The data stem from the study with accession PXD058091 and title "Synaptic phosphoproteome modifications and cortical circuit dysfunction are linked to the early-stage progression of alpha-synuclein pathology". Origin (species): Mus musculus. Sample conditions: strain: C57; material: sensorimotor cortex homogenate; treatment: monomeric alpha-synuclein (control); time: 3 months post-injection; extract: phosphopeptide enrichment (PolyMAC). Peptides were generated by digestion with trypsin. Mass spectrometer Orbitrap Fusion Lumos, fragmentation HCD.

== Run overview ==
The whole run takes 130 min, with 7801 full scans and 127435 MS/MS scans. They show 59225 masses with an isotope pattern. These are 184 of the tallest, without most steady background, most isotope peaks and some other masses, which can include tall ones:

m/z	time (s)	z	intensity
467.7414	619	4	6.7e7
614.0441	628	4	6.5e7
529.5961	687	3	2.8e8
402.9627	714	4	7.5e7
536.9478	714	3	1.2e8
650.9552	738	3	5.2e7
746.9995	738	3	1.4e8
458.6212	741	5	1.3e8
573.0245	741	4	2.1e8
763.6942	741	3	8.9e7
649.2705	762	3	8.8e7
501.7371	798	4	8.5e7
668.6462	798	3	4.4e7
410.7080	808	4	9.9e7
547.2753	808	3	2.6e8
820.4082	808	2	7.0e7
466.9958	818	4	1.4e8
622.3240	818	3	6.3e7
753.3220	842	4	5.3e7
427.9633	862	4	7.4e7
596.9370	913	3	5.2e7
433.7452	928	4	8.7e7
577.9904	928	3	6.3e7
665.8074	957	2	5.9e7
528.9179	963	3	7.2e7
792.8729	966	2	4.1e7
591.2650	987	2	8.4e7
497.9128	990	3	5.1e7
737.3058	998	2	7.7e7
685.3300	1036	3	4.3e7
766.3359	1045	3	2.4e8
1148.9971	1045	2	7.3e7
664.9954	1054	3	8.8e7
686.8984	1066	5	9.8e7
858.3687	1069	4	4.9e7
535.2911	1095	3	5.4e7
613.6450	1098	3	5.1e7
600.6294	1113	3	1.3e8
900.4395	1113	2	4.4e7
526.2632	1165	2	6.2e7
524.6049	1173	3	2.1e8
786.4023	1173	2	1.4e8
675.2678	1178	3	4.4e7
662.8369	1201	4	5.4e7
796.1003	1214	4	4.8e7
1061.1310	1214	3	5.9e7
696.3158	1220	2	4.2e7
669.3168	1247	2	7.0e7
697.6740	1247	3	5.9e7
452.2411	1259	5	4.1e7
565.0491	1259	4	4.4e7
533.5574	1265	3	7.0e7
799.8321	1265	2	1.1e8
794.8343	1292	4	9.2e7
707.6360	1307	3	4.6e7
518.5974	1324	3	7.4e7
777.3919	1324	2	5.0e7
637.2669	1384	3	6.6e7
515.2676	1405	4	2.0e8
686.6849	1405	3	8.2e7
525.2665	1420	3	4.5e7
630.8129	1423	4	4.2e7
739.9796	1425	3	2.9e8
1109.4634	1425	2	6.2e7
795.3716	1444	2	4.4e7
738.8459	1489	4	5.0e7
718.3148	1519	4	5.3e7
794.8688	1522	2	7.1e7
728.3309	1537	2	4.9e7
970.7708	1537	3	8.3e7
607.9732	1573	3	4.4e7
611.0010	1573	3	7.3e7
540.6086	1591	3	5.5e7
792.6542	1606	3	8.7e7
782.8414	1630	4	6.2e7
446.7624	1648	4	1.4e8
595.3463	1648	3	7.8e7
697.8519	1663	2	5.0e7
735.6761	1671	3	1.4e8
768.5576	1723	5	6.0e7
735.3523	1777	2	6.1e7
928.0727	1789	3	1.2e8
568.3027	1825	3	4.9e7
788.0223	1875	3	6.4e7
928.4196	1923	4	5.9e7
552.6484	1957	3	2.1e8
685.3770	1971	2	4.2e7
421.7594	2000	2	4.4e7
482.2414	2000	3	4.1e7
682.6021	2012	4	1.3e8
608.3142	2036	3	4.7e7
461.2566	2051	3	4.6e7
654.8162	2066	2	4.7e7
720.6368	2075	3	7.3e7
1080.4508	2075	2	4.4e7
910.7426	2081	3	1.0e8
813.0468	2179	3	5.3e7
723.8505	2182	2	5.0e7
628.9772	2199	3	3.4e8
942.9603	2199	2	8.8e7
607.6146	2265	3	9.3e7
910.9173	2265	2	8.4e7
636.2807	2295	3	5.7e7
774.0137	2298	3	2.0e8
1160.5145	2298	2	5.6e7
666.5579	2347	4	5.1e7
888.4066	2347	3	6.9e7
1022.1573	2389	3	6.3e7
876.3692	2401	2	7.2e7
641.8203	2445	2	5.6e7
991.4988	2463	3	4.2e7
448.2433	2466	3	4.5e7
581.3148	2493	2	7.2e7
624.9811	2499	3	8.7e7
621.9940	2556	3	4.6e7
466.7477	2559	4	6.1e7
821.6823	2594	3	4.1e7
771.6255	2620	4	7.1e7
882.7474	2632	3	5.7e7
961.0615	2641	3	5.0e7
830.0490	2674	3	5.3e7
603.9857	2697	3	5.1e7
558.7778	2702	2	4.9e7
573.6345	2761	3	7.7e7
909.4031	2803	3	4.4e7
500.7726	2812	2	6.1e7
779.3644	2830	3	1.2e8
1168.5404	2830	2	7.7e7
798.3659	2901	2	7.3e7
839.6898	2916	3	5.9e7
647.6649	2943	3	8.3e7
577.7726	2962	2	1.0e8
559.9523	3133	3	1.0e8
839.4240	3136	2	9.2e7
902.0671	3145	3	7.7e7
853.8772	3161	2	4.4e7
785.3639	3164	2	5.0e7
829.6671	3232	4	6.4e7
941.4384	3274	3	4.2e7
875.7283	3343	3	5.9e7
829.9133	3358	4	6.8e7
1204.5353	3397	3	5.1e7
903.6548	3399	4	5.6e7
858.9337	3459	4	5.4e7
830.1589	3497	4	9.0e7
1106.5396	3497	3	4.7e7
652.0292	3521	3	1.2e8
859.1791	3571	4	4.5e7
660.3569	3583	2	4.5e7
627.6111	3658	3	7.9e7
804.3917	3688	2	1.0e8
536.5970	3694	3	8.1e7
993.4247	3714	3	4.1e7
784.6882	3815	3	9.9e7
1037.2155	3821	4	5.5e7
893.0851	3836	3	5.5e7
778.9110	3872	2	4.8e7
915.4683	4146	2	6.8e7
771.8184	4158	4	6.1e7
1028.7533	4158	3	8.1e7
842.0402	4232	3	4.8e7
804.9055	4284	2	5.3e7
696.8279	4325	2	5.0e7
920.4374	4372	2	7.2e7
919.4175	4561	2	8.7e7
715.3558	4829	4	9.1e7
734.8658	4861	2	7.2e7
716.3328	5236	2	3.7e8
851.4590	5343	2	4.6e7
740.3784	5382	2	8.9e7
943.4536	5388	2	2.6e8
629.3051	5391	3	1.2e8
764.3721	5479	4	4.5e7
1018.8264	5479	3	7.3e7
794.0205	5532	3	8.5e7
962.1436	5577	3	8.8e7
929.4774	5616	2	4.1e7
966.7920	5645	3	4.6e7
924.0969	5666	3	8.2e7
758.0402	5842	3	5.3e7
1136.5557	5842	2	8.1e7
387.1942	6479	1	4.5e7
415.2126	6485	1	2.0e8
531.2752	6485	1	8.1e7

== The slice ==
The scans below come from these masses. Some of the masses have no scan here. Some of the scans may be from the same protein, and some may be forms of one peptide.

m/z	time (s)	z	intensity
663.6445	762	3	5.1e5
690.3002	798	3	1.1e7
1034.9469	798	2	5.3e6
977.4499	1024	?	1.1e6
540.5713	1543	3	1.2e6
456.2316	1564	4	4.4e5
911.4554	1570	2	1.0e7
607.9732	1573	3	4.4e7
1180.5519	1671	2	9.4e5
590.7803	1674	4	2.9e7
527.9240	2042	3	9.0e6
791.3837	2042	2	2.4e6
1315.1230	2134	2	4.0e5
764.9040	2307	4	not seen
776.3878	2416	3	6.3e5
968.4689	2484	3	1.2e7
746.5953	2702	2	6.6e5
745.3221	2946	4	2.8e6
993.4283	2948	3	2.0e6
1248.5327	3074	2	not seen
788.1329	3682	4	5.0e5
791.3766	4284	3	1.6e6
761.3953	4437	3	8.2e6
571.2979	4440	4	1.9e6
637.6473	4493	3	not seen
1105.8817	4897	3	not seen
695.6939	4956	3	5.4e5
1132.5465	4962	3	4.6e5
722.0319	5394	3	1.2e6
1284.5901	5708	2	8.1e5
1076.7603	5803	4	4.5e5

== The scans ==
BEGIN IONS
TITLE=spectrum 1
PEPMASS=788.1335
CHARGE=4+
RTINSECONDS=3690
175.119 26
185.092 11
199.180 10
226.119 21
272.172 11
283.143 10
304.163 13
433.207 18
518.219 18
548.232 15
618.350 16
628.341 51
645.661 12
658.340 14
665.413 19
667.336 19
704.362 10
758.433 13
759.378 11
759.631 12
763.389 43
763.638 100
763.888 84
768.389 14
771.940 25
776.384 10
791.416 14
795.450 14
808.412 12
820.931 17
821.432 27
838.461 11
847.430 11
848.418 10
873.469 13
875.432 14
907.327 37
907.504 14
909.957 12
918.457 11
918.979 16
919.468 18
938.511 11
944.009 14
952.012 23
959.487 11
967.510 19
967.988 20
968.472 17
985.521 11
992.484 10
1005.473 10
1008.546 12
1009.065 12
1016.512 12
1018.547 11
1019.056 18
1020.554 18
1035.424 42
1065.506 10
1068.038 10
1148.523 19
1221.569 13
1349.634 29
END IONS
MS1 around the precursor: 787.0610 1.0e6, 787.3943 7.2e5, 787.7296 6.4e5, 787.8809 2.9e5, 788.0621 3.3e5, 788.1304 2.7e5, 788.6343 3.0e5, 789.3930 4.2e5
Suggested sequence: RAVS[+79.9663]EVVRPASTPPIMASAIKDEDDEER at M+1
ID confidence: 60%
Other contenders: RAVSEVVRPAST[+79.9663]PPIMASAIKDEDDEER at M+1 (20%); RAVSEVVRPAS[+79.9663]TPPIMASAIKDEDDEER at M+1 (10%)
Ions assigned for the first candidate:
- 175.119: y1
- 304.163: y2
- 433.207: y3
- 518.219: y8^2
- 548.232: y4
- 618.350: b12-98^2
- 658.340: b12-18^2
- 667.336: b12^2
- 763.389: p-98^4
- 763.638: p-98^4 isotope
- 763.888: p-98^4 2nd isotope
- 771.940: b15-98^2
- 820.931: b15^2
- 821.432: b15^2 isotope
- 907.327: y7
- 952.012: b19-98^2
- 959.487: b8-18
- 992.484: b19-17^2
- 1008.546: b20-98^2
- 1035.424: y8
- 1148.523: y9
- 1349.634: b25-18^2

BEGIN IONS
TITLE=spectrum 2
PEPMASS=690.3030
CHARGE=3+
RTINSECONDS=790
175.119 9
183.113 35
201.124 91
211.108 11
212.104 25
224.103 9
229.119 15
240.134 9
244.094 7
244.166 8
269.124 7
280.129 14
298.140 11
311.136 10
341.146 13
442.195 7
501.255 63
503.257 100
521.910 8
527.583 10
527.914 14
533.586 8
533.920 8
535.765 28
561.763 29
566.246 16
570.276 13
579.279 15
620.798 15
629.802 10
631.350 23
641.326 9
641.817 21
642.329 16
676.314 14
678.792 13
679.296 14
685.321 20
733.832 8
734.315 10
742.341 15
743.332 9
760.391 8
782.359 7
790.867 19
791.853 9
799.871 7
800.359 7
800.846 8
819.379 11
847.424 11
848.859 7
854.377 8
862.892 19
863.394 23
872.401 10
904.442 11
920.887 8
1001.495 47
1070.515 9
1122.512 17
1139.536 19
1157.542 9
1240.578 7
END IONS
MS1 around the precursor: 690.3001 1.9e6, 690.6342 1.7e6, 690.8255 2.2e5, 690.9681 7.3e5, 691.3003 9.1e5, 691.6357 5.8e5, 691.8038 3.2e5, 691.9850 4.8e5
Suggested sequence: EVSGPNETSS[+79.9663]PGSEKPSGSR
ID confidence: 98%
Other contenders: none close
Ions assigned:
- 175.119: y1
- 201.124: a2
- 211.108: b2-18
- 212.104: int PN
- 229.119: b2
- 244.094: int NE
- 269.124: int GPN
- 298.140: b3-18
- 341.146: int PNE
- 442.195: int PNET
- 501.255: y10^2
- 503.257: y5
- 535.765: y11-98^2
- 566.246: b6-18
- 579.279: y12-98^2
- 629.802: y13-98^2
- 631.350: y6
- 678.792: y13^2
- 679.296: y13^2 isotope
- 734.315: y14-18^2
- 760.391: y7
- 799.871: y16-98^2
- 847.424: y8
- 848.859: y16^2
- 904.442: y9
- 920.887: y18^2
- 1001.495: y10
- 1070.515: y11-98
- 1157.542: y12-98

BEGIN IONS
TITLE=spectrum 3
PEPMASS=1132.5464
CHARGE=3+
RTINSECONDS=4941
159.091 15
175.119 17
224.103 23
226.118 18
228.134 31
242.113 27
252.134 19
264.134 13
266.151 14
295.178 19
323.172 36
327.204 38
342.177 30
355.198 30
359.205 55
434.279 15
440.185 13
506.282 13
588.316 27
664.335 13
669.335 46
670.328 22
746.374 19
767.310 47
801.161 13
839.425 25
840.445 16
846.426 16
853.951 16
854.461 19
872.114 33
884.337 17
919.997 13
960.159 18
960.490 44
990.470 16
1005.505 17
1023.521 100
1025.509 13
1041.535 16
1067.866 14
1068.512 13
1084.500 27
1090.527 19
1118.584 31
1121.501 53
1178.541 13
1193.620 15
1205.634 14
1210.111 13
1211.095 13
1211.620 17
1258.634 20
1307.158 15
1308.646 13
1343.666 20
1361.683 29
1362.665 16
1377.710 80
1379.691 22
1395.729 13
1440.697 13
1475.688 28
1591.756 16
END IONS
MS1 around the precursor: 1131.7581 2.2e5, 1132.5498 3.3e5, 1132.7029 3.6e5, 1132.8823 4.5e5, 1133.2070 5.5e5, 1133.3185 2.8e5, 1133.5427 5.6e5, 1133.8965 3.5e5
Suggested sequence: LNNLSPASHLASSS[+79.9663]PPPGLPSGLPSGLPSGS[+79.9663]PSR
ID confidence: 50%
Other contenders: LNNLSPASHLASS[+79.9663]SPPPGLPSGLPSGLPSGS[+79.9663]PSR (15%); LNNLSPASHLASSS[+79.9663]PPPGLPSGLPSGLPS[+79.9663]GSPSR (10%); LNNLS[+79.9663]PASHLASSSPPPGLPSGLPSGLPSGS[+79.9663]PSR (5%)
Ions assigned for the first candidate:
- 175.119: y1
- 224.103: int PSG-18
- 228.134: b2
- 242.113: int PSG
- 252.134: int PPG
- 342.177: b3
- 355.198: int GLPS
- 359.205: y3
- 669.335: y7-98
- 767.310: y7
- 919.997: y20-98^2
- 1023.521: y11-98
- 1090.527: y23-98^2
- 1121.501: y11
- 1193.620: y13-98
- 1205.634: b12
- 1361.683: b14-98
- 1377.710: y15-98
- 1475.688: y15

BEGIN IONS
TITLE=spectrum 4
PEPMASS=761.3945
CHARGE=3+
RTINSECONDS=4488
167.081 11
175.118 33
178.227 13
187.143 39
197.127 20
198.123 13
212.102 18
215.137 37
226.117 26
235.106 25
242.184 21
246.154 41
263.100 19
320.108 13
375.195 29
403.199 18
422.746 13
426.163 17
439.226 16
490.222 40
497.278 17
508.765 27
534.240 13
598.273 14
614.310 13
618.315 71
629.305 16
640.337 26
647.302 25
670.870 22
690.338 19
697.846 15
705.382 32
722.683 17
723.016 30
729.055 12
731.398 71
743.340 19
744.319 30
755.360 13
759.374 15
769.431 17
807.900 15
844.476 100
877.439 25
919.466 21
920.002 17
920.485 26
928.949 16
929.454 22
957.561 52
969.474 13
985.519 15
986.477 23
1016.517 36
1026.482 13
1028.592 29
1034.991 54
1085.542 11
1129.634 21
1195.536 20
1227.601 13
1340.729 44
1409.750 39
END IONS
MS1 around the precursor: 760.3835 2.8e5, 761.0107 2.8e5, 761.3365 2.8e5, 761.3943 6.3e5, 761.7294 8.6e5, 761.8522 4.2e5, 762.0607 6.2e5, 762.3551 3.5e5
Suggested sequence: LTMGMLKS[+79.9663]PNTAILIKDEAR
ID confidence: 99%
Other contenders: none close
Ions assigned:
- 175.118: y1
- 187.143: a2
- 197.127: b2-18
- 212.102: int PN
- 215.137: b2
- 242.184: int LK
- 246.154: y2
- 320.108: int MGM
- 375.195: y3
- 403.199: b4
- 422.746: y7^2
- 490.222: y4
- 534.240: b5
- 614.310: b12-98^2
- 618.315: y5
- 629.305: b6-18
- 670.870: y12^2
- 705.382: y13-98^2
- 731.398: y6
- 769.431: y14-98^2
- 844.476: y7
- 920.002: y17-98^2
- 957.561: y8
- 985.519: y18-98^2
- 1028.592: y9
- 1129.634: y10
- 1227.601: b12-98
- 1340.729: y12
- 1409.750: y13-98

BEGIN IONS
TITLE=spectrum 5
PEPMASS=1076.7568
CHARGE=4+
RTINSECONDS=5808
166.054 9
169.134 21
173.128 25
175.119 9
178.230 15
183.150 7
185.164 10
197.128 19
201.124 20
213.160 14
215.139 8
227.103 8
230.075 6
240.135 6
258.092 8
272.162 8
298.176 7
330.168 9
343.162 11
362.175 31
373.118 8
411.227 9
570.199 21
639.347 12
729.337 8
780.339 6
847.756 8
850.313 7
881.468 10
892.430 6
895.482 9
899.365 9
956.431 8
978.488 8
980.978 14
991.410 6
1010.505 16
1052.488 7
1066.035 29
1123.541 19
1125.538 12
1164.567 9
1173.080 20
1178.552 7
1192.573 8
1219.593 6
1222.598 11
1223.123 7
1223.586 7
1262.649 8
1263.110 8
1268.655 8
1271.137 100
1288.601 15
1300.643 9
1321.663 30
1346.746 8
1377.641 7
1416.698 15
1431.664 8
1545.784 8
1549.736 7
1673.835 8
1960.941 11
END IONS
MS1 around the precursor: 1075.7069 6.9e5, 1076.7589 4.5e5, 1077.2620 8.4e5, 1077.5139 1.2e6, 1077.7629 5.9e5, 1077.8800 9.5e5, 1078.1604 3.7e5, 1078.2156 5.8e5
Suggested sequence: SLEPC[+57.0215]DNT[+79.9663]PIIDNITPVVDGISAEKEKYDEEITSLYR
ID confidence: 90%
Other contenders: none close
Ions assigned:
- 169.134: int PV-28
- 173.128: a2
- 175.119: y1
- 197.128: int PV
- 201.124: b2
- 215.139: int IT
- 227.103: int EP
- 230.075: int DN
- 258.092: int PC[+57.0215]
- 272.162: int ISA
- 298.176: int TPV
- 330.168: b3
- 343.162: int IDN
- 373.118: int PC[+57.0215]D
- 639.347: y5
- 847.756: y22^3
- 881.468: y7
- 899.365: b8-98
- 980.978: y16^2
- 1010.505: y8
- 1066.035: y18^2
- 1123.541: y19^2
- 1125.538: y9
- 1164.567: y20-17^2
- 1173.080: y20^2
- 1222.598: y21^2
- 1271.137: y22^2
- 1288.601: y10
- 1321.663: y23^2
- 1416.698: y11
- 1673.835: y13
- 1960.941: y16

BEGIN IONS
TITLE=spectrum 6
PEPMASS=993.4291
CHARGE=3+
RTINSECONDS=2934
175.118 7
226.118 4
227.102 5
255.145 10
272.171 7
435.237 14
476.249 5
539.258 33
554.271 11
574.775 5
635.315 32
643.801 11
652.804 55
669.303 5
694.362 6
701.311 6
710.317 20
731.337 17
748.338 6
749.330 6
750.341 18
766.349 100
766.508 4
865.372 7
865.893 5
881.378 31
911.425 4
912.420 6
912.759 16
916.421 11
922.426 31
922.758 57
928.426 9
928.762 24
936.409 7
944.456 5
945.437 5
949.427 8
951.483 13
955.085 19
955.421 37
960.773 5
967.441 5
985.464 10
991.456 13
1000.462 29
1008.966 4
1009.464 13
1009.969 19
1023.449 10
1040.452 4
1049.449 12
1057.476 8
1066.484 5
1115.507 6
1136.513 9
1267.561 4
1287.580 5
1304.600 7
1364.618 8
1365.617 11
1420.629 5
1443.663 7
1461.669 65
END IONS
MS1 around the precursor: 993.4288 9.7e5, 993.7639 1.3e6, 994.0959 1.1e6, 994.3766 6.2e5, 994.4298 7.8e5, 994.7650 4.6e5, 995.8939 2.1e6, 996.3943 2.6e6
Suggested sequence: DPGGRGEPDPERSS[+79.9663]PPMLSADDAEYPR
ID confidence: 95%
Other contenders: DPGGRGEPDPERS[+79.9663]SPPMLSADDAEYPR (5%)
Ions assigned for the first candidate:
- 175.118: y1
- 227.102: int EP
- 255.145: y2-17
- 272.171: y2
- 435.237: y3
- 554.271: int PGGRGE
- 635.315: y5
- 669.303: b7
- 710.317: b14-98^2
- 731.337: y13^2
- 748.338: b8-18
- 749.330: b8-17
- 750.341: y6
- 766.349: b8
- 865.372: y7
- 881.378: b9
- 936.409: y8
- 955.085: y26^3
- 955.421: y26^3 isotope
- 960.773: p-98^3
- 1000.462: y18-98^2
- 1023.449: y9
- 1040.452: y18-18^2
- 1049.449: y18^2
- 1136.513: y10
- 1267.561: y11
- 1364.618: y12
- 1365.617: y12 isotope
- 1443.663: y13-18
- 1461.669: y13

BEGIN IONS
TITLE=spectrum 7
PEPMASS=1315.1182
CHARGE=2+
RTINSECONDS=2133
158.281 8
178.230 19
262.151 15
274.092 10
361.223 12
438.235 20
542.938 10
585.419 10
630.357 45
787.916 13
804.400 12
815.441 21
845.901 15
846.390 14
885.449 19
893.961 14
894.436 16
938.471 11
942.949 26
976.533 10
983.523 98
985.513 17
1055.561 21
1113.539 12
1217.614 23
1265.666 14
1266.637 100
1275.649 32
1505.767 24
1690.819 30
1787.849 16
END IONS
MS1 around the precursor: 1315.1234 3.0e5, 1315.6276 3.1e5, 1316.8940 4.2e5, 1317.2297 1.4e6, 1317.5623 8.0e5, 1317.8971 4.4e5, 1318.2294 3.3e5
Suggested sequence: SSGATPVSGPPPPSASST[+79.9663]PAGQPTAVSR at M+1
ID confidence: 45%
Other contenders: SSGATPVSGPPPPSAS[+79.9663]STPAGQPTAVSR at M+1 (15%); SSGATPVSGPPPPSASS[+79.9663]TPAGQPTAVSR at M+1 (15%); SSGATPVSGPPPPS[+79.9663]ASSTPAGQPTAVSR at M+1 (10%)
Ions assigned for the first candidate:
- 262.151: y2
- 361.223: y3
- 438.235: int PVSGP
- 630.357: y6
- 815.441: y8
- 845.901: y17^2
- 893.961: y19-98^2
- 894.436: y18^2
- 938.471: b11
- 942.949: y19^2
- 983.523: y10
- 1690.819: y17
- 1787.849: y18

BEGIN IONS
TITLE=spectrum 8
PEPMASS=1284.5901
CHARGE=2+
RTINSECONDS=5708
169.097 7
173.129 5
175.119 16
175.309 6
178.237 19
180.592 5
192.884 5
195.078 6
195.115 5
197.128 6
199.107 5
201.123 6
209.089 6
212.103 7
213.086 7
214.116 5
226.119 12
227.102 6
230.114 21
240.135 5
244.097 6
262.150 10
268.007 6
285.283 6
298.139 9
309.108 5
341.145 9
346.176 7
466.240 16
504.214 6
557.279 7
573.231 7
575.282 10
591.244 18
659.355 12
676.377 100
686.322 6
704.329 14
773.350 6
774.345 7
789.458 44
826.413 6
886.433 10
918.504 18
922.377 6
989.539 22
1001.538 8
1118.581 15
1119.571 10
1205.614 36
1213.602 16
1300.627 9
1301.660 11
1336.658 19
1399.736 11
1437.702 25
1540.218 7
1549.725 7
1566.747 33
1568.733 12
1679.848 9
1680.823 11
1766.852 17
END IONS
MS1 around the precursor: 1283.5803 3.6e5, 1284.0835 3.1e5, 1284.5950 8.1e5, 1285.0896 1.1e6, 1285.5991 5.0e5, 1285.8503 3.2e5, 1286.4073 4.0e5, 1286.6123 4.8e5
Suggested sequence: LSYAS[+79.9663]AESLETMSEAELPLGFSR
ID confidence: 90%
Other contenders: LS[+79.9663]YASAESLETMSEAELPLGFSR (10%)
Ions assigned for the first candidate:
- 173.129: a2
- 175.119: y1
- 201.123: b2
- 262.150: y2
- 346.176: b3-18
- 466.240: y4
- 575.282: b6-98
- 659.355: y6-17
- 676.377: y6
- 704.329: b7-98
- 789.458: y7
- 918.504: y8
- 989.539: y9
- 1118.581: y10
- 1205.614: y11
- 1336.658: y12
- 1437.702: y13
- 1549.725: y14-17
- 1566.747: y14
- 1766.852: y16

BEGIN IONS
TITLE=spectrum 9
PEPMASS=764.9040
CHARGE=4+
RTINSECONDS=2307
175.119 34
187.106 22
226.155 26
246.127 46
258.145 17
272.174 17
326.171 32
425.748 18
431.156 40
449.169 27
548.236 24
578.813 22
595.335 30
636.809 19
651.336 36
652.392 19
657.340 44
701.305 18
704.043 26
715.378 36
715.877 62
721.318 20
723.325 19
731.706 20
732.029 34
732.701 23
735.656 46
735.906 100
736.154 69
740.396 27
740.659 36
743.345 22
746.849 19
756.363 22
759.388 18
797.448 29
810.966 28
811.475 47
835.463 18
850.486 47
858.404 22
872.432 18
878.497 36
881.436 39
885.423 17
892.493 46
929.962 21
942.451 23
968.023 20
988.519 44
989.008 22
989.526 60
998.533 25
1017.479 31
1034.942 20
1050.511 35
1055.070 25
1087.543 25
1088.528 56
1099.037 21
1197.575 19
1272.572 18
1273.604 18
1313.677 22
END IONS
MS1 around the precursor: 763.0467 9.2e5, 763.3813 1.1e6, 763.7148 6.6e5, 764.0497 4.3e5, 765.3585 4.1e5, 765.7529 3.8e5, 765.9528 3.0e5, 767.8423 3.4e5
Suggested sequence: RAHSAQIAKPIRPGHYPASS[+79.9663]PTAVHAVR at M+1
ID confidence: 60%
Other contenders: RAHSAQIAKPIRPGHY[+79.9663]PASSPTAVHAVR at M+1 (15%); RAHSAQIAKPIRPGHYPAS[+79.9663]SPTAVHAVR at M+1 (15%)
Ions assigned for the first candidate:
- 175.119: y1
- 326.171: b6^2
- 425.748: y8^2
- 595.335: b16^3
- 636.809: y12^2
- 651.336: b6
- 652.392: y6
- 810.966: b15^2
- 811.475: b15^2 isotope
- 835.463: b8
- 850.486: y8
- 892.493: b16^2
- 968.023: b18-17^2
- 1017.479: y9

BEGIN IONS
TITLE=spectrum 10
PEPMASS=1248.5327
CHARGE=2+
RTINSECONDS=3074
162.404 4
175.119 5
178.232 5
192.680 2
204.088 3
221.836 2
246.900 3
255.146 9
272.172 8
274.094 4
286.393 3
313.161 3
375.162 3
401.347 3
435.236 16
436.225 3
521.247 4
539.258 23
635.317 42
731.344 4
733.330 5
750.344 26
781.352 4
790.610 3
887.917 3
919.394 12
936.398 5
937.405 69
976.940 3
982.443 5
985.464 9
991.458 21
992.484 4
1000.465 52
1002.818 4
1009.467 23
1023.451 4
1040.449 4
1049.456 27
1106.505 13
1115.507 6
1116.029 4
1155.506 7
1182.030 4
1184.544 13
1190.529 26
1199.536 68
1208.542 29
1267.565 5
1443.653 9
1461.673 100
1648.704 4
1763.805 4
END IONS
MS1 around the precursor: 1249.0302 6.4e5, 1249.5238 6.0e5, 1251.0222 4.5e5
Relative to scan 6, the neutral mass is about 482.21 Da lighter. Recurring here: that scan's y3, y5, y6, y9, y11, y13, y13^2 and y18^2.
Suggested sequence: GEPDPERSS[+79.9663]PPMLSADDAEYPR
ID confidence: 90%
Other contenders: none close
Ions assigned:
- 175.119: y1
- 255.146: y2-17
- 272.172: y2
- 435.236: y3
- 635.317: y5
- 731.344: y13^2
- 750.344: y6
- 781.352: b7
- 937.405: b9-98
- 1000.465: y18-98^2
- 1023.451: y9
- 1040.449: y18-18^2
- 1049.456: y18^2
- 1106.505: y20-98^2
- 1155.506: y20^2
- 1199.536: p-98^2
- 1267.565: y11
- 1443.653: y13-18
- 1461.673: y13

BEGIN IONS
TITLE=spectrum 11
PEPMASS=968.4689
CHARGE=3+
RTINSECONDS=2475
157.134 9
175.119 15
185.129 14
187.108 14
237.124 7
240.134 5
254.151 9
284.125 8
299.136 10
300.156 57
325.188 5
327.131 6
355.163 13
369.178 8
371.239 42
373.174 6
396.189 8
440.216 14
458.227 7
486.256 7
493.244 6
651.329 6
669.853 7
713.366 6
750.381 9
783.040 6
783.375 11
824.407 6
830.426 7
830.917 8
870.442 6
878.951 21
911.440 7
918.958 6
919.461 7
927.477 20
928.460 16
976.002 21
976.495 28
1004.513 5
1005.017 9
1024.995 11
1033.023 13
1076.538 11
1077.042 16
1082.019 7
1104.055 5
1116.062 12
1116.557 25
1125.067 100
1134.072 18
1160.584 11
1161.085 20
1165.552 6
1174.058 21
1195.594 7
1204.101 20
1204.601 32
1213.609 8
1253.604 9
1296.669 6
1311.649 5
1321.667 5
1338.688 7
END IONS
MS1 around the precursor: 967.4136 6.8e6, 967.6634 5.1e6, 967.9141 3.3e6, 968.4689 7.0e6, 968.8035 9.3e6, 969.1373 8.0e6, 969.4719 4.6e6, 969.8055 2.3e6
Suggested sequence: LADVSAPSGGPPPPHSPYSGPPSRGS[+79.9663]PVR
ID confidence: 75%
Other contenders: LADVSAPSGGPPPPHSPYSGPPS[+79.9663]RGSPVR (10%); LADVSAPSGGPPPPHSPYS[+79.9663]GPPSRGSPVR (10%); LADVSAPSGGPPPPHS[+79.9663]PYSGPPSRGSPVR (5%)
Ions assigned for the first candidate:
- 157.134: a2
- 175.119: y1
- 185.129: b2
- 187.108: int VS
- 299.136: int PSGG
- 300.156: b3
- 371.239: y3
- 373.174: int ADVS
- 396.189: int PSGGP
- 486.256: b5
- 493.244: int PSGGPP
- 669.853: y13-98^2
- 713.366: y14-98^2
- 830.426: y16-98^2
- 878.951: y17-98^2
- 927.477: y18-98^2
- 976.002: y19-98^2
- 1004.513: y20-98^2
- 1005.017: y20-98^2 isotope
- 1024.995: y19^2
- 1033.023: y21-98^2
- 1076.538: y22-98^2
- 1077.042: y22-98^2 isotope
- 1082.019: y21^2
- 1125.067: y23-98^2
- 1160.584: y24-98^2
- 1161.085: y24-98^2 isotope
- 1165.552: y23-17^2
- 1174.058: y23^2
- 1204.101: y25-98^2
- 1204.601: y25-98^2 isotope
- 1338.688: y13-98

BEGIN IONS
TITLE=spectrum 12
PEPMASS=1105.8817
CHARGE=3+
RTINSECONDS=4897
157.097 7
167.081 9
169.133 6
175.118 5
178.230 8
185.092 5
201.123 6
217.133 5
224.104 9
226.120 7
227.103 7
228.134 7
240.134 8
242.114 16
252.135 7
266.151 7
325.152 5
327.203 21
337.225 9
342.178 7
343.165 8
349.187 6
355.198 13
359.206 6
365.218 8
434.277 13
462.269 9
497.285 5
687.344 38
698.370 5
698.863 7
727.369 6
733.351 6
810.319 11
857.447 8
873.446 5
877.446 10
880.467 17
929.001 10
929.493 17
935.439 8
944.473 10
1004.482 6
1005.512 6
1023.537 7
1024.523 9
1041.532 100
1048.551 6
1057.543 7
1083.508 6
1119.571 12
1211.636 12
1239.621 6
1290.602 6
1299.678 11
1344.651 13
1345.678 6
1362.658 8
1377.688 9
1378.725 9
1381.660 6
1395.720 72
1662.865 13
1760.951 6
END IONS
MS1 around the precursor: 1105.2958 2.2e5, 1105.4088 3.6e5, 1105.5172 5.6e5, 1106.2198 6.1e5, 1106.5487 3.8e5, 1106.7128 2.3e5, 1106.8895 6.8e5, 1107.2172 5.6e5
Suggested sequence: LNNLS[+79.9663]PASHLASSSPPPGLPSGLPSGLPSGSPSR
ID confidence: 60%
Other contenders: LNNLSPASHLASSS[+79.9663]PPPGLPSGLPSGLPSGSPSR (10%); LNNLSPAS[+79.9663]HLASSSPPPGLPSGLPSGLPSGSPSR (10%); LNNLSPASHLAS[+79.9663]SSPPPGLPSGLPSGLPSGSPSR (5%)
Ions assigned for the first candidate:
- 157.097: int SP-28
- 167.081: int SP-18
- 175.118: y1
- 185.092: int SP
- 224.104: int PSG-18
- 228.134: b2
- 242.114: int PSG
- 252.135: y5^2
- 325.152: b3-17
- 342.178: b3
- 349.187: int PPPG
- 355.198: int GLPS
- 359.206: y3
- 365.218: int PPGL
- 462.269: int PPPGL
- 687.344: y7
- 698.370: y15^2
- 857.447: y9
- 880.467: y19^2
- 929.001: y20^2
- 944.473: y10
- 1023.537: y11-18
- 1024.523: y11-17
- 1041.532: y11
- 1211.636: y13
- 1377.688: y15-18
- 1395.720: y15
- 1662.865: y18

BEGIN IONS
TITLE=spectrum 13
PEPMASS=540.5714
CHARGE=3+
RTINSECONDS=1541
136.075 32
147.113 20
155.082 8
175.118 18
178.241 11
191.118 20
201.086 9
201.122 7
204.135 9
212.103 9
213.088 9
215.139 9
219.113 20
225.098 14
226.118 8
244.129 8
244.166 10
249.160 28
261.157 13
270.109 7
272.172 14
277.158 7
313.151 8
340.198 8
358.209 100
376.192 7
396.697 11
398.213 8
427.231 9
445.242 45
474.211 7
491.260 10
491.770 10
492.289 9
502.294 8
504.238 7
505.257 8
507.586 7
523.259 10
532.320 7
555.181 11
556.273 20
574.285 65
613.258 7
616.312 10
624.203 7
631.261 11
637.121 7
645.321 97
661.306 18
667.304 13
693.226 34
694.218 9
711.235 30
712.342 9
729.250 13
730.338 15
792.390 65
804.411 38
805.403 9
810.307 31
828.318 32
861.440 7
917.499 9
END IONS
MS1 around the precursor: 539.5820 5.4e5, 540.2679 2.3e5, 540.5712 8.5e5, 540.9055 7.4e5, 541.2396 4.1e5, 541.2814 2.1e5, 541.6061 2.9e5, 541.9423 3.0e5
Suggested sequence: KDS[+79.9663]GSSSVFAESPGGK
ID confidence: 80%
Other contenders: KDSGS[+79.9663]SSVFAESPGGK (15%)
Ions assigned for the first candidate:
- 147.113: y1
- 155.082: int PG
- 191.118: int FA-28
- 201.086: int AE
- 204.135: y2
- 212.103: int PGG
- 219.113: int FA
- 226.118: b2-18
- 244.129: b2
- 261.157: y3
- 313.151: b3-98
- 340.198: y4-18
- 358.209: y4
- 396.697: y8^2
- 427.231: y5-18
- 445.242: y5
- 555.181: b5
- 556.273: y6-18
- 574.285: y6
- 624.203: b6-18
- 631.261: b7-98
- 645.321: y7
- 711.235: b7-18
- 729.250: b7
- 730.338: b8-98
- 792.390: y8
- 810.307: b8-18
- 828.318: b8

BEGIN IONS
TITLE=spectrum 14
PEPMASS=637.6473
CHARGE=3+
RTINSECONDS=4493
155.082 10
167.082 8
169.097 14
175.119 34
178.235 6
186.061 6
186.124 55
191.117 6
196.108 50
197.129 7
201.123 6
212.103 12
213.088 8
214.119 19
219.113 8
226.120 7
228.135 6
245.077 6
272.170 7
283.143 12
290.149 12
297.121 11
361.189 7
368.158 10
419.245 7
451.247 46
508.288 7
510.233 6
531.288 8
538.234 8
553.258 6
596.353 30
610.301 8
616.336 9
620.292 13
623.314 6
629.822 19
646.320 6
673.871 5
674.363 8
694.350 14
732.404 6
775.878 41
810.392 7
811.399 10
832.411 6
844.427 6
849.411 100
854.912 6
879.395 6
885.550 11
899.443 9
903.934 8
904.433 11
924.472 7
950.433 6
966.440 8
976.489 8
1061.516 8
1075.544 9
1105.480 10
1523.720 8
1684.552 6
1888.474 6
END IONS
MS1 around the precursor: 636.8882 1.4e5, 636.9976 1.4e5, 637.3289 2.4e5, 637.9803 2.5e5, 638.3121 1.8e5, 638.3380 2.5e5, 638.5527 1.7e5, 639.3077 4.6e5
Suggested sequence: NVFYELEDVRDIQDR
ID confidence: 99%
Other contenders: none close
Ions assigned:
- 175.119: y1
- 186.124: a2
- 196.108: b2-18
- 214.119: b2
- 245.077: int ED
- 290.149: y2
- 361.189: b3
- 451.247: y7^2
- 531.288: y4
- 629.822: y10^2
- 646.320: y5
- 694.350: y11^2
- 775.878: y12^2
- 811.399: b13^2
- 849.411: y13^2

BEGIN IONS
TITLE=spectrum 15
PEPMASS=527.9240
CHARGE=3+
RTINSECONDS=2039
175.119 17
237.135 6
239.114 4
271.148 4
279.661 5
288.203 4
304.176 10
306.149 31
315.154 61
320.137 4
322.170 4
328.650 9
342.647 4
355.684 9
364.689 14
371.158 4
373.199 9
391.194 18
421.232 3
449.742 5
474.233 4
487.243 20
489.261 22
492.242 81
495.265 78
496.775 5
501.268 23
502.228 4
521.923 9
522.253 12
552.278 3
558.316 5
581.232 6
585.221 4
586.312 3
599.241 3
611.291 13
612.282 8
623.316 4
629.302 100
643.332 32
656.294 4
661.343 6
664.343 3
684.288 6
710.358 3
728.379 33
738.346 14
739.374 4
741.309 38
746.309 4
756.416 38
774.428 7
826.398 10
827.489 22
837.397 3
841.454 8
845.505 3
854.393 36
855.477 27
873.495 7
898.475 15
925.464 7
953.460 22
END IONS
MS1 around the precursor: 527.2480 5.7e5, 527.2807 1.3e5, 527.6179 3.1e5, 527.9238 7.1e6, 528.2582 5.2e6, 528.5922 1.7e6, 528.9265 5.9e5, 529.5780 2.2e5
Suggested sequence: RFS[+79.9663]NVGLVHTSER
ID confidence: 99%
Other contenders: none close
Ions assigned:
- 175.119: y1
- 237.135: int VH
- 239.114: int HT
- 304.176: b2
- 306.149: y5-18^2
- 315.154: y5^2
- 322.170: b6-98^2
- 342.647: b5^2
- 355.684: y6-18^2
- 364.689: y6^2
- 371.158: b6^2
- 373.199: b3-98
- 391.194: y3
- 421.232: y7^2
- 449.742: y8^2
- 474.233: y4-18
- 487.243: b4-98
- 492.242: y4
- 495.265: p-98^3
- 496.775: b9-98^2
- 521.923: p-18^3
- 522.253: p-17^3
- 585.221: b4
- 586.312: b5-98
- 611.291: y5-18
- 629.302: y5
- 643.332: b6-98
- 656.294: a5
- 664.343: y12-98^2
- 684.288: b5
- 710.358: y6-18
- 741.309: b6
- 756.416: b7-98
- 826.398: a7
- 841.454: y7
- 854.393: b7
- 855.477: b8-98
- 898.475: y8
- 925.464: a8
- 953.460: b8

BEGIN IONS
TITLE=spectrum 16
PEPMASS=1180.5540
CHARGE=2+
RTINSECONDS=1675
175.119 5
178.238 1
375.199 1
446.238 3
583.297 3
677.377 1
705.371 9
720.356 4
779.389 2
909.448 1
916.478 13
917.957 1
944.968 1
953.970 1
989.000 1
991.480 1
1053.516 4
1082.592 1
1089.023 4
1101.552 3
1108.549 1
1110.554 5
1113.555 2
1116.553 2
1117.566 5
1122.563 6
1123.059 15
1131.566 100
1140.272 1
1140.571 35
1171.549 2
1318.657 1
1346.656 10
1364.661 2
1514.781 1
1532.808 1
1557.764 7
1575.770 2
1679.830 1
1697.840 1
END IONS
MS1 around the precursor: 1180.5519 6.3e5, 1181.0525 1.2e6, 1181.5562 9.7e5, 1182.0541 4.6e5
Suggested sequence: LSYAGGRPPSYAGS[+79.9663]PVHHAAER
ID confidence: 85%
Other contenders: none close
Ions assigned:
- 175.119: y1
- 375.199: y3
- 446.238: y4
- 583.297: y5
- 677.377: a7
- 705.371: b7
- 720.356: y6
- 779.389: y15-98^2
- 916.478: y8
- 1113.555: y11-98
- 1131.566: p-98^2
- 1171.549: p-18^2
- 1346.656: b14-98
- 1557.764: y15-98
- 1679.830: b17-98

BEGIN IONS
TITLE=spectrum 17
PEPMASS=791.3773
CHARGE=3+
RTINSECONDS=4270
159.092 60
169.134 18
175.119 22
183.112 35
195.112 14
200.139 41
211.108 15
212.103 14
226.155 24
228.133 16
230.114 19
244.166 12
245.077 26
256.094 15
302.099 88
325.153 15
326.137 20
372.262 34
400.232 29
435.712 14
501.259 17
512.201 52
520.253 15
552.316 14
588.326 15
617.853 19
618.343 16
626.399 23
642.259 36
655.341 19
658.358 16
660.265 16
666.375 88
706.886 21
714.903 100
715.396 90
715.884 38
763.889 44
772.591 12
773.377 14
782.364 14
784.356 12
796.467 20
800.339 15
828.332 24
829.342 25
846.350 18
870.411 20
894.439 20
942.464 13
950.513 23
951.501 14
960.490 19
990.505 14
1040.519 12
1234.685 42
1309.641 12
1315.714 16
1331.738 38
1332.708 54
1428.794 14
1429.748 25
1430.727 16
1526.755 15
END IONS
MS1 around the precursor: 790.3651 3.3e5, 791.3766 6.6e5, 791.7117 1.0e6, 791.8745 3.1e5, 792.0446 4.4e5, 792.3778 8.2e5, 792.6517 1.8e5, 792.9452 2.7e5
Suggested sequence: QVDEGMWPPPNNLLNQS[+79.9663]PKK
ID confidence: 85%
Other contenders: none close
Ions assigned:
- 159.092: immonium W
- 195.112: int PP
- 200.139: a2
- 211.108: b2-17
- 212.103: int PN
- 226.155: int PK
- 228.133: b2
- 245.077: int DE
- 302.099: int DEG
- 325.153: b3-18
- 326.137: b3-17
- 372.262: y3
- 512.201: b5-17
- 520.253: int PPPNN
- 552.316: int PNNLL
- 617.853: y11-98^2
- 642.259: b6-18
- 660.265: b6
- 666.375: y12-98^2
- 714.903: y13-98^2
- 763.889: y13^2
- 796.467: y7-98
- 828.332: b7-18
- 829.342: b7-18 isotope
- 846.350: b7
- 894.439: y7
- 942.464: y16-17^2
- 990.505: y8-17
- 1234.685: y11-98
- 1331.738: y12-98
- 1428.794: y13-98
- 1429.748: y12
- 1526.755: y13

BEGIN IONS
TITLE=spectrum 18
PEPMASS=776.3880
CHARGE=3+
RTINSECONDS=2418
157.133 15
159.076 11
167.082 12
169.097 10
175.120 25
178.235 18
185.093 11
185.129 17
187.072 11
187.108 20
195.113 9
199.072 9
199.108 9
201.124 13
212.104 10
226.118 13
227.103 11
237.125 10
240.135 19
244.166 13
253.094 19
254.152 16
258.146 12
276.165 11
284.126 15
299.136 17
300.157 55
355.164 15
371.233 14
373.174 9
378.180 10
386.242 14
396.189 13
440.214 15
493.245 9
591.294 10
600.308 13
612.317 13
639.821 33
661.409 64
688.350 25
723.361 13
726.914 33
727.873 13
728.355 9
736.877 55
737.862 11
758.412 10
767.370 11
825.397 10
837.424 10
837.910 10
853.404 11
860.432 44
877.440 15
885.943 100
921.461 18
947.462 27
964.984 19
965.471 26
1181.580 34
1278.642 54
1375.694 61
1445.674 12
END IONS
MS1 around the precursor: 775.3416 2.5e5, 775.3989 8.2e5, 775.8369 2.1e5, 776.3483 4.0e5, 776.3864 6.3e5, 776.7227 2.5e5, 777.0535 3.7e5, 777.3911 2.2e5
Suggested sequence: LADVSAPSGGPPPPHSPYSGPPSR
ID confidence: 99%
Other contenders: none close
Ions assigned:
- 157.133: a2
- 159.076: int SA
- 167.082: int PS-18
- 169.097: int AP
- 175.120: y1
- 185.093: int PS
- 185.129: b2
- 187.072: int AD
- 187.108: int VS
- 195.113: int PP
- 212.104: int GGP
- 240.135: int VSA-18
- 258.146: int VSA
- 299.136: int PSGG
- 300.157: b3
- 373.174: int ADVS
- 396.189: int PSGGP
- 493.245: int PSGGPP
- 591.294: y11^2
- 600.308: y6
- 639.821: y12^2
- 688.350: y13^2
- 723.361: b8-18
- 727.873: y14-18^2
- 728.355: y14-17^2
- 736.877: y14^2
- 837.424: b10-18
- 860.432: y8
- 877.440: y18-17^2
- 885.943: y18^2
- 921.461: y19^2
- 947.462: y9
- 964.984: y20^2
- 1181.580: y11
- 1278.642: y12
- 1375.694: y13

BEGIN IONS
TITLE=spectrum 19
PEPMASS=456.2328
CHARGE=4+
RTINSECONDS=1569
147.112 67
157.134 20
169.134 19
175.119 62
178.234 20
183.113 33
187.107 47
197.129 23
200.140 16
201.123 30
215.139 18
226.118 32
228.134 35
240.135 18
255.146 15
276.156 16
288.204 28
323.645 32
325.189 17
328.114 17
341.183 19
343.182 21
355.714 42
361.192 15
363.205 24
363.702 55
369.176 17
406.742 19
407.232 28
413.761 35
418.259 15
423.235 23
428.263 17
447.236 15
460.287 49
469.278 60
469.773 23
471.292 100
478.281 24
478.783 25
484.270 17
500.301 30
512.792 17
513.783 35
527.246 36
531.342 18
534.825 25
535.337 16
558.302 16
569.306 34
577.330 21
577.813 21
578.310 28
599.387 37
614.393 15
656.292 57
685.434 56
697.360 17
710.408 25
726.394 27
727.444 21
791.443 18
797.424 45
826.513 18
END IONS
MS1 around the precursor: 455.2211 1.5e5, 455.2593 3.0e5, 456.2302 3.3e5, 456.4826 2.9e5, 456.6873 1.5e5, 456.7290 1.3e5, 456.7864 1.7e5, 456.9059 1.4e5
Suggested sequence: KAES[+79.9663]EELEVQKPQVK
ID confidence: 99%
Other contenders: none close
Ions assigned:
- 147.112: y1
- 183.113: b2-17
- 200.140: b2
- 325.189: int PQV
- 355.714: y6-17^2
- 413.761: y7^2
- 469.278: y8-18^2
- 469.773: y8-17^2
- 471.292: y4
- 478.281: y8^2
- 478.783: y8^2 isotope
- 527.246: b5-98
- 534.825: y9^2
- 599.387: y5
- 656.292: b6-98
- 727.444: y6
- 826.513: y7

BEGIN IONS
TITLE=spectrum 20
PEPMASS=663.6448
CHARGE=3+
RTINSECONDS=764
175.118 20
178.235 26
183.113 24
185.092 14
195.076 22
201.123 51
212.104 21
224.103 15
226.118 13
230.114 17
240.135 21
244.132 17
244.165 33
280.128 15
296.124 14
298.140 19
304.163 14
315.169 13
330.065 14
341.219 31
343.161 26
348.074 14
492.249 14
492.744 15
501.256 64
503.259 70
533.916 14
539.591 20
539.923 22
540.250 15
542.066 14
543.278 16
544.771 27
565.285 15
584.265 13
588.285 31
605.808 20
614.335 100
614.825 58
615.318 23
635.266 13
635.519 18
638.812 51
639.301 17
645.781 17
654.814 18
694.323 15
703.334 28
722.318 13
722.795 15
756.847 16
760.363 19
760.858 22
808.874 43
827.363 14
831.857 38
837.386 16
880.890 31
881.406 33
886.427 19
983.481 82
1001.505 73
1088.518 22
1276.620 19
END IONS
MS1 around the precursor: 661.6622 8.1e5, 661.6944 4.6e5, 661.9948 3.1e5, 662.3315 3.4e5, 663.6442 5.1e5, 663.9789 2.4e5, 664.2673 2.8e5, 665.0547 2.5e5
Compared with scan 2, the neutral mass is about 79.97 Da lighter. Recurring here: scan 2's y1, y5, y10 and y10^2. Shifted by that mass, divided by the ion's charge: scan 2's y13^2 to 638.812, y16^2 to 808.874, y18^2 to 880.890.
Suggested sequence: EVSGPNETSSPGSEKPSGSR
ID confidence: 99%
Other contenders: none close
Ions assigned:
- 175.118: y1
- 185.092: int SP
- 201.123: a2
- 212.104: int PN
- 226.118: int VSG-18
- 244.132: int VSG
- 298.140: b3-18
- 492.249: y10-18^2
- 492.744: y10-17^2
- 501.256: y10^2
- 503.259: y5
- 544.771: y11^2
- 584.265: b6
- 588.285: y12^2
- 614.335: y6-17
- 638.812: y13^2
- 694.323: y14-18^2
- 703.334: y14^2
- 760.363: y15^2
- 760.858: y15^2 isotope
- 808.874: y16^2
- 827.363: b17-17^2
- 837.386: y17^2
- 880.890: y18^2
- 886.427: y9-18
- 983.481: y10-18
- 1001.505: y10
- 1088.518: y11
- 1276.620: y13

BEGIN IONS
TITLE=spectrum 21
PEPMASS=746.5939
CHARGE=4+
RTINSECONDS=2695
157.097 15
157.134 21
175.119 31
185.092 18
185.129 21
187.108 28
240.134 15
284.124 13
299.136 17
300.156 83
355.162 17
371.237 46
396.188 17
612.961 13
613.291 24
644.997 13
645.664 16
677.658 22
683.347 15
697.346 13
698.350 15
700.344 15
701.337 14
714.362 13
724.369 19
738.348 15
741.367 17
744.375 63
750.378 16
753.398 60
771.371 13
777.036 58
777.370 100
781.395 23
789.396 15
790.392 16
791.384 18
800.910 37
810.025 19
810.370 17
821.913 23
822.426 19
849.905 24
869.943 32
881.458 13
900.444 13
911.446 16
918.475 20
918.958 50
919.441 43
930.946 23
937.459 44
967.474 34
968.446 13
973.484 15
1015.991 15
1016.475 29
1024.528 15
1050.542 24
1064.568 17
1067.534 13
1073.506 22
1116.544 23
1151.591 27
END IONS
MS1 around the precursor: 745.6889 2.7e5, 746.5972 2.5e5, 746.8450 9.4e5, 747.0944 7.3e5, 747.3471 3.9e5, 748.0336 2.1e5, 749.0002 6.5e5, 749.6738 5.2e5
Suggested sequence: LADVSAPSGGPPPPHS[+79.9663]PYSGPPSRGS[+79.9663]PVR
ID confidence: 20%
Other contenders: LADVS[+79.9663]APSGGPPPPHS[+79.9663]PYSGPPSRGSPVR (10%); LADVSAPSGGPPPPHS[+79.9663]PYS[+79.9663]GPPSRGSPVR (10%); LADVSAPS[+79.9663]GGPPPPHS[+79.9663]PYSGPPSRGSPVR (5%)
Ions assigned for the first candidate:
- 157.134: a2
- 175.119: y1
- 185.129: b2
- 300.156: b3
- 371.237: y3
- 741.367: b8
- 967.474: y18-98^2
- 1015.991: y19-98^2
- 1073.506: b22^2

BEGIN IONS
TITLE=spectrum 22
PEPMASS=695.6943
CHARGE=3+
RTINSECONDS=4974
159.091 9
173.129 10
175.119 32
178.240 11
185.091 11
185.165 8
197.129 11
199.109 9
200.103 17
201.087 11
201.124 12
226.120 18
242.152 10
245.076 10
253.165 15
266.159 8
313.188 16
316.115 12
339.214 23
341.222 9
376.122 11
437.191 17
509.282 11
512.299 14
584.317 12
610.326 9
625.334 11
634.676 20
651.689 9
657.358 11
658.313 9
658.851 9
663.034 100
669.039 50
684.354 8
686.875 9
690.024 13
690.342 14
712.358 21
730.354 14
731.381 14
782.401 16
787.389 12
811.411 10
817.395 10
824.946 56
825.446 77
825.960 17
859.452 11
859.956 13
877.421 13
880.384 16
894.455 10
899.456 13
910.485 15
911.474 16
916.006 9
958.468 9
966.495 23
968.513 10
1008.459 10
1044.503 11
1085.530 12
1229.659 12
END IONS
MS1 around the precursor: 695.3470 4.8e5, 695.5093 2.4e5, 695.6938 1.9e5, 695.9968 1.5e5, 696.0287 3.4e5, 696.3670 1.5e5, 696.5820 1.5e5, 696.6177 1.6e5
Suggested sequence: LRS[+79.9663]PGVLFLQFGEETRR
ID confidence: 90%
Other contenders: none close
Ions assigned:
- 175.119: y1
- 253.165: b2-17
- 316.115: int GEE
- 339.214: b3-98
- 437.191: b3
- 663.034: p-98^3
- 690.024: p-17^3
- 690.342: b6
- 730.354: y6-17
- 824.946: y14^2
- 825.446: y14^2 isotope
- 859.452: y15-98^2
- 859.956: y15-98^2 isotope
- 877.421: y7-17
- 894.455: y7

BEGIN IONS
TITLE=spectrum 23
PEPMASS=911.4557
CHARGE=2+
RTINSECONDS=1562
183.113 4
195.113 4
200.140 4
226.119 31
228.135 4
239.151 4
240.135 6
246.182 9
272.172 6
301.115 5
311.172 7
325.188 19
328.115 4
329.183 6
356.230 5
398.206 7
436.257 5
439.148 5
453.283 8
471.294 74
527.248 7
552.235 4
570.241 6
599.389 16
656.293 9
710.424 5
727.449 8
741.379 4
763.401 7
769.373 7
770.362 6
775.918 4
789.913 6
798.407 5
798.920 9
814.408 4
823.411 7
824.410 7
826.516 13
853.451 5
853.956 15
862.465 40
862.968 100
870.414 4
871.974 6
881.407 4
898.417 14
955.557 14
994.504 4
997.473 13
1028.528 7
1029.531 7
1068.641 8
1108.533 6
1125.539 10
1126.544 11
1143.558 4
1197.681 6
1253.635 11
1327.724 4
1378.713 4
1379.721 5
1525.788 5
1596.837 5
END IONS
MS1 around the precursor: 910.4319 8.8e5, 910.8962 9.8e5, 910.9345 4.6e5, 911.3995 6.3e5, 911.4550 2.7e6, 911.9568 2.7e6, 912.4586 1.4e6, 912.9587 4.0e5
Same neutral mass as scan 19, in a different charge state and at about the same time. The peaks in common include scan 19's b2, y4, y5, y6 and y7.
Suggested sequence: KAES[+79.9663]EELEVQKPQVK
ID confidence: 99%
Other contenders: none close
Ions assigned:
- 183.113: b2-17
- 200.140: b2
- 226.119: int PQ
- 228.135: int VQ
- 246.182: y2
- 311.172: b3-18
- 325.188: int PQV
- 329.183: b3
- 356.230: y3-18
- 398.206: b4-98
- 453.283: y4-18
- 471.294: y4
- 527.248: b5-98
- 599.389: y5
- 656.293: b6-98
- 710.424: y6-17
- 727.449: y6
- 769.373: b7-98
- 826.516: y7
- 862.465: p-98^2
- 898.417: b8-98
- 955.557: y8
- 1068.641: y9
- 1125.539: b10-98
- 1126.544: b10-98 isotope
- 1197.681: y10
- 1253.635: b11-98

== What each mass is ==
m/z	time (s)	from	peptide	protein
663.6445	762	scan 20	EVSGPNETSSPGSEKPSGSR	Srcin1
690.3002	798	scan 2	EVSGPNETSS[+79.9663]PGSEKPSGSR	Srcin1
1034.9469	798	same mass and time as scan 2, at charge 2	EVSGPNETSS[+79.9663]PGSEKPSGSR	Srcin1
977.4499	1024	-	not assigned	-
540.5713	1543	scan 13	KDS[+79.9663]GSSSVFAESPGGK (site uncertain)	Srcin1
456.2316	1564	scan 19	KAES[+79.9663]EELEVQKPQVK	Srcin1
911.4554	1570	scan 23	KAES[+79.9663]EELEVQKPQVK	Srcin1
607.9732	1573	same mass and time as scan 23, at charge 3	KAES[+79.9663]EELEVQKPQVK	Srcin1
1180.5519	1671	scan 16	LSYAGGRPPSYAGS[+79.9663]PVHHAAER	Srcin1
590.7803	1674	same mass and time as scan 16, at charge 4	LSYAGGRPPSYAGS[+79.9663]PVHHAAER	Srcin1
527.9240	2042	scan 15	RFS[+79.9663]NVGLVHTSER	Srcin1
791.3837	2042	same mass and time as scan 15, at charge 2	RFS[+79.9663]NVGLVHTSER	Srcin1
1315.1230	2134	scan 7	SSGATPVSGPPPPSASST[+79.9663]PAGQPTAVSR at M+1 (site uncertain)	Srcin1
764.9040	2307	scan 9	RAHSAQIAKPIRPGHYPASS[+79.9663]PTAVHAVR at M+1 (site uncertain)	Kif5c
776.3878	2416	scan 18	LADVSAPSGGPPPPHSPYSGPPSR	Srcin1
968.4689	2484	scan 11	LADVSAPSGGPPPPHSPYSGPPSRGS[+79.9663]PVR (site uncertain)	Srcin1
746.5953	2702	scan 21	LADVSAPSGGPPPPHS[+79.9663]PYSGPPSRGS[+79.9663]PVR (only a guess)	Srcin1, if the peptide is right
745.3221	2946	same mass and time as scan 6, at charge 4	DPGGRGEPDPERSS[+79.9663]PPMLSADDAEYPR (site uncertain)	Srcin1
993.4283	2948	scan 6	DPGGRGEPDPERSS[+79.9663]PPMLSADDAEYPR (site uncertain)	Srcin1
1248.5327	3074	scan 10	GEPDPERSS[+79.9663]PPMLSADDAEYPR	Srcin1
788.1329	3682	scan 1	RAVS[+79.9663]EVVRPASTPPIMASAIKDEDDEER at M+1 (site uncertain)	Srcin1
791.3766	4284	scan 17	QVDEGMWPPPNNLLNQS[+79.9663]PKK	Srcin1
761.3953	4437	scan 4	LTMGMLKS[+79.9663]PNTAILIKDEAR	Srcin1
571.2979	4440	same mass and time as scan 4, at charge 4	LTMGMLKS[+79.9663]PNTAILIKDEAR	Srcin1
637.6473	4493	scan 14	NVFYELEDVRDIQDR	Srcin1
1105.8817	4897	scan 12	LNNLS[+79.9663]PASHLASSSPPPGLPSGLPSGLPSGSPSR (site uncertain)	Srcin1
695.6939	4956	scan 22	LRS[+79.9663]PGVLFLQFGEETRR	Srcin1
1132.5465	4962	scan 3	LNNLSPASHLASSS[+79.9663]PPPGLPSGLPSGLPSGS[+79.9663]PSR (uncertain)	Srcin1, if the peptide is right
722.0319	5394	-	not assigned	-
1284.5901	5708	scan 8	LSYAS[+79.9663]AESLETMSEAELPLGFSR (site uncertain)	Srcin1
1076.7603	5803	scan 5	SLEPC[+57.0215]DNT[+79.9663]PIIDNITPVVDGISAEKEKYDEEITSLYR	Kif5c

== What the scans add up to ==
- Scans 1, 2, 4, 6, 7, 8, 10, 11, 12, 13, 14, 15, 16, 17, 18, 19, 20, 22 and 23: 17 peptides of SRC kinase signaling inhibitor 1 (Srcin1, Q9QWI6). These scans cover residues 34-60, 77-89, 204-226, 245-261, 286-320, 362-395, 398-419, 544-572, 577-592, 687-714, 895-914, 1107-1121, 1124-1151 and 1213-1232 of its 1250 residues. Scans 3 and 21 may belong here too.
- Scans 5 and 9: 2 peptides of Kinesin heavy chain isoform 5C (Kif5c, P28738). These scans cover residues 389-425 and 915-942 of its 956 residues.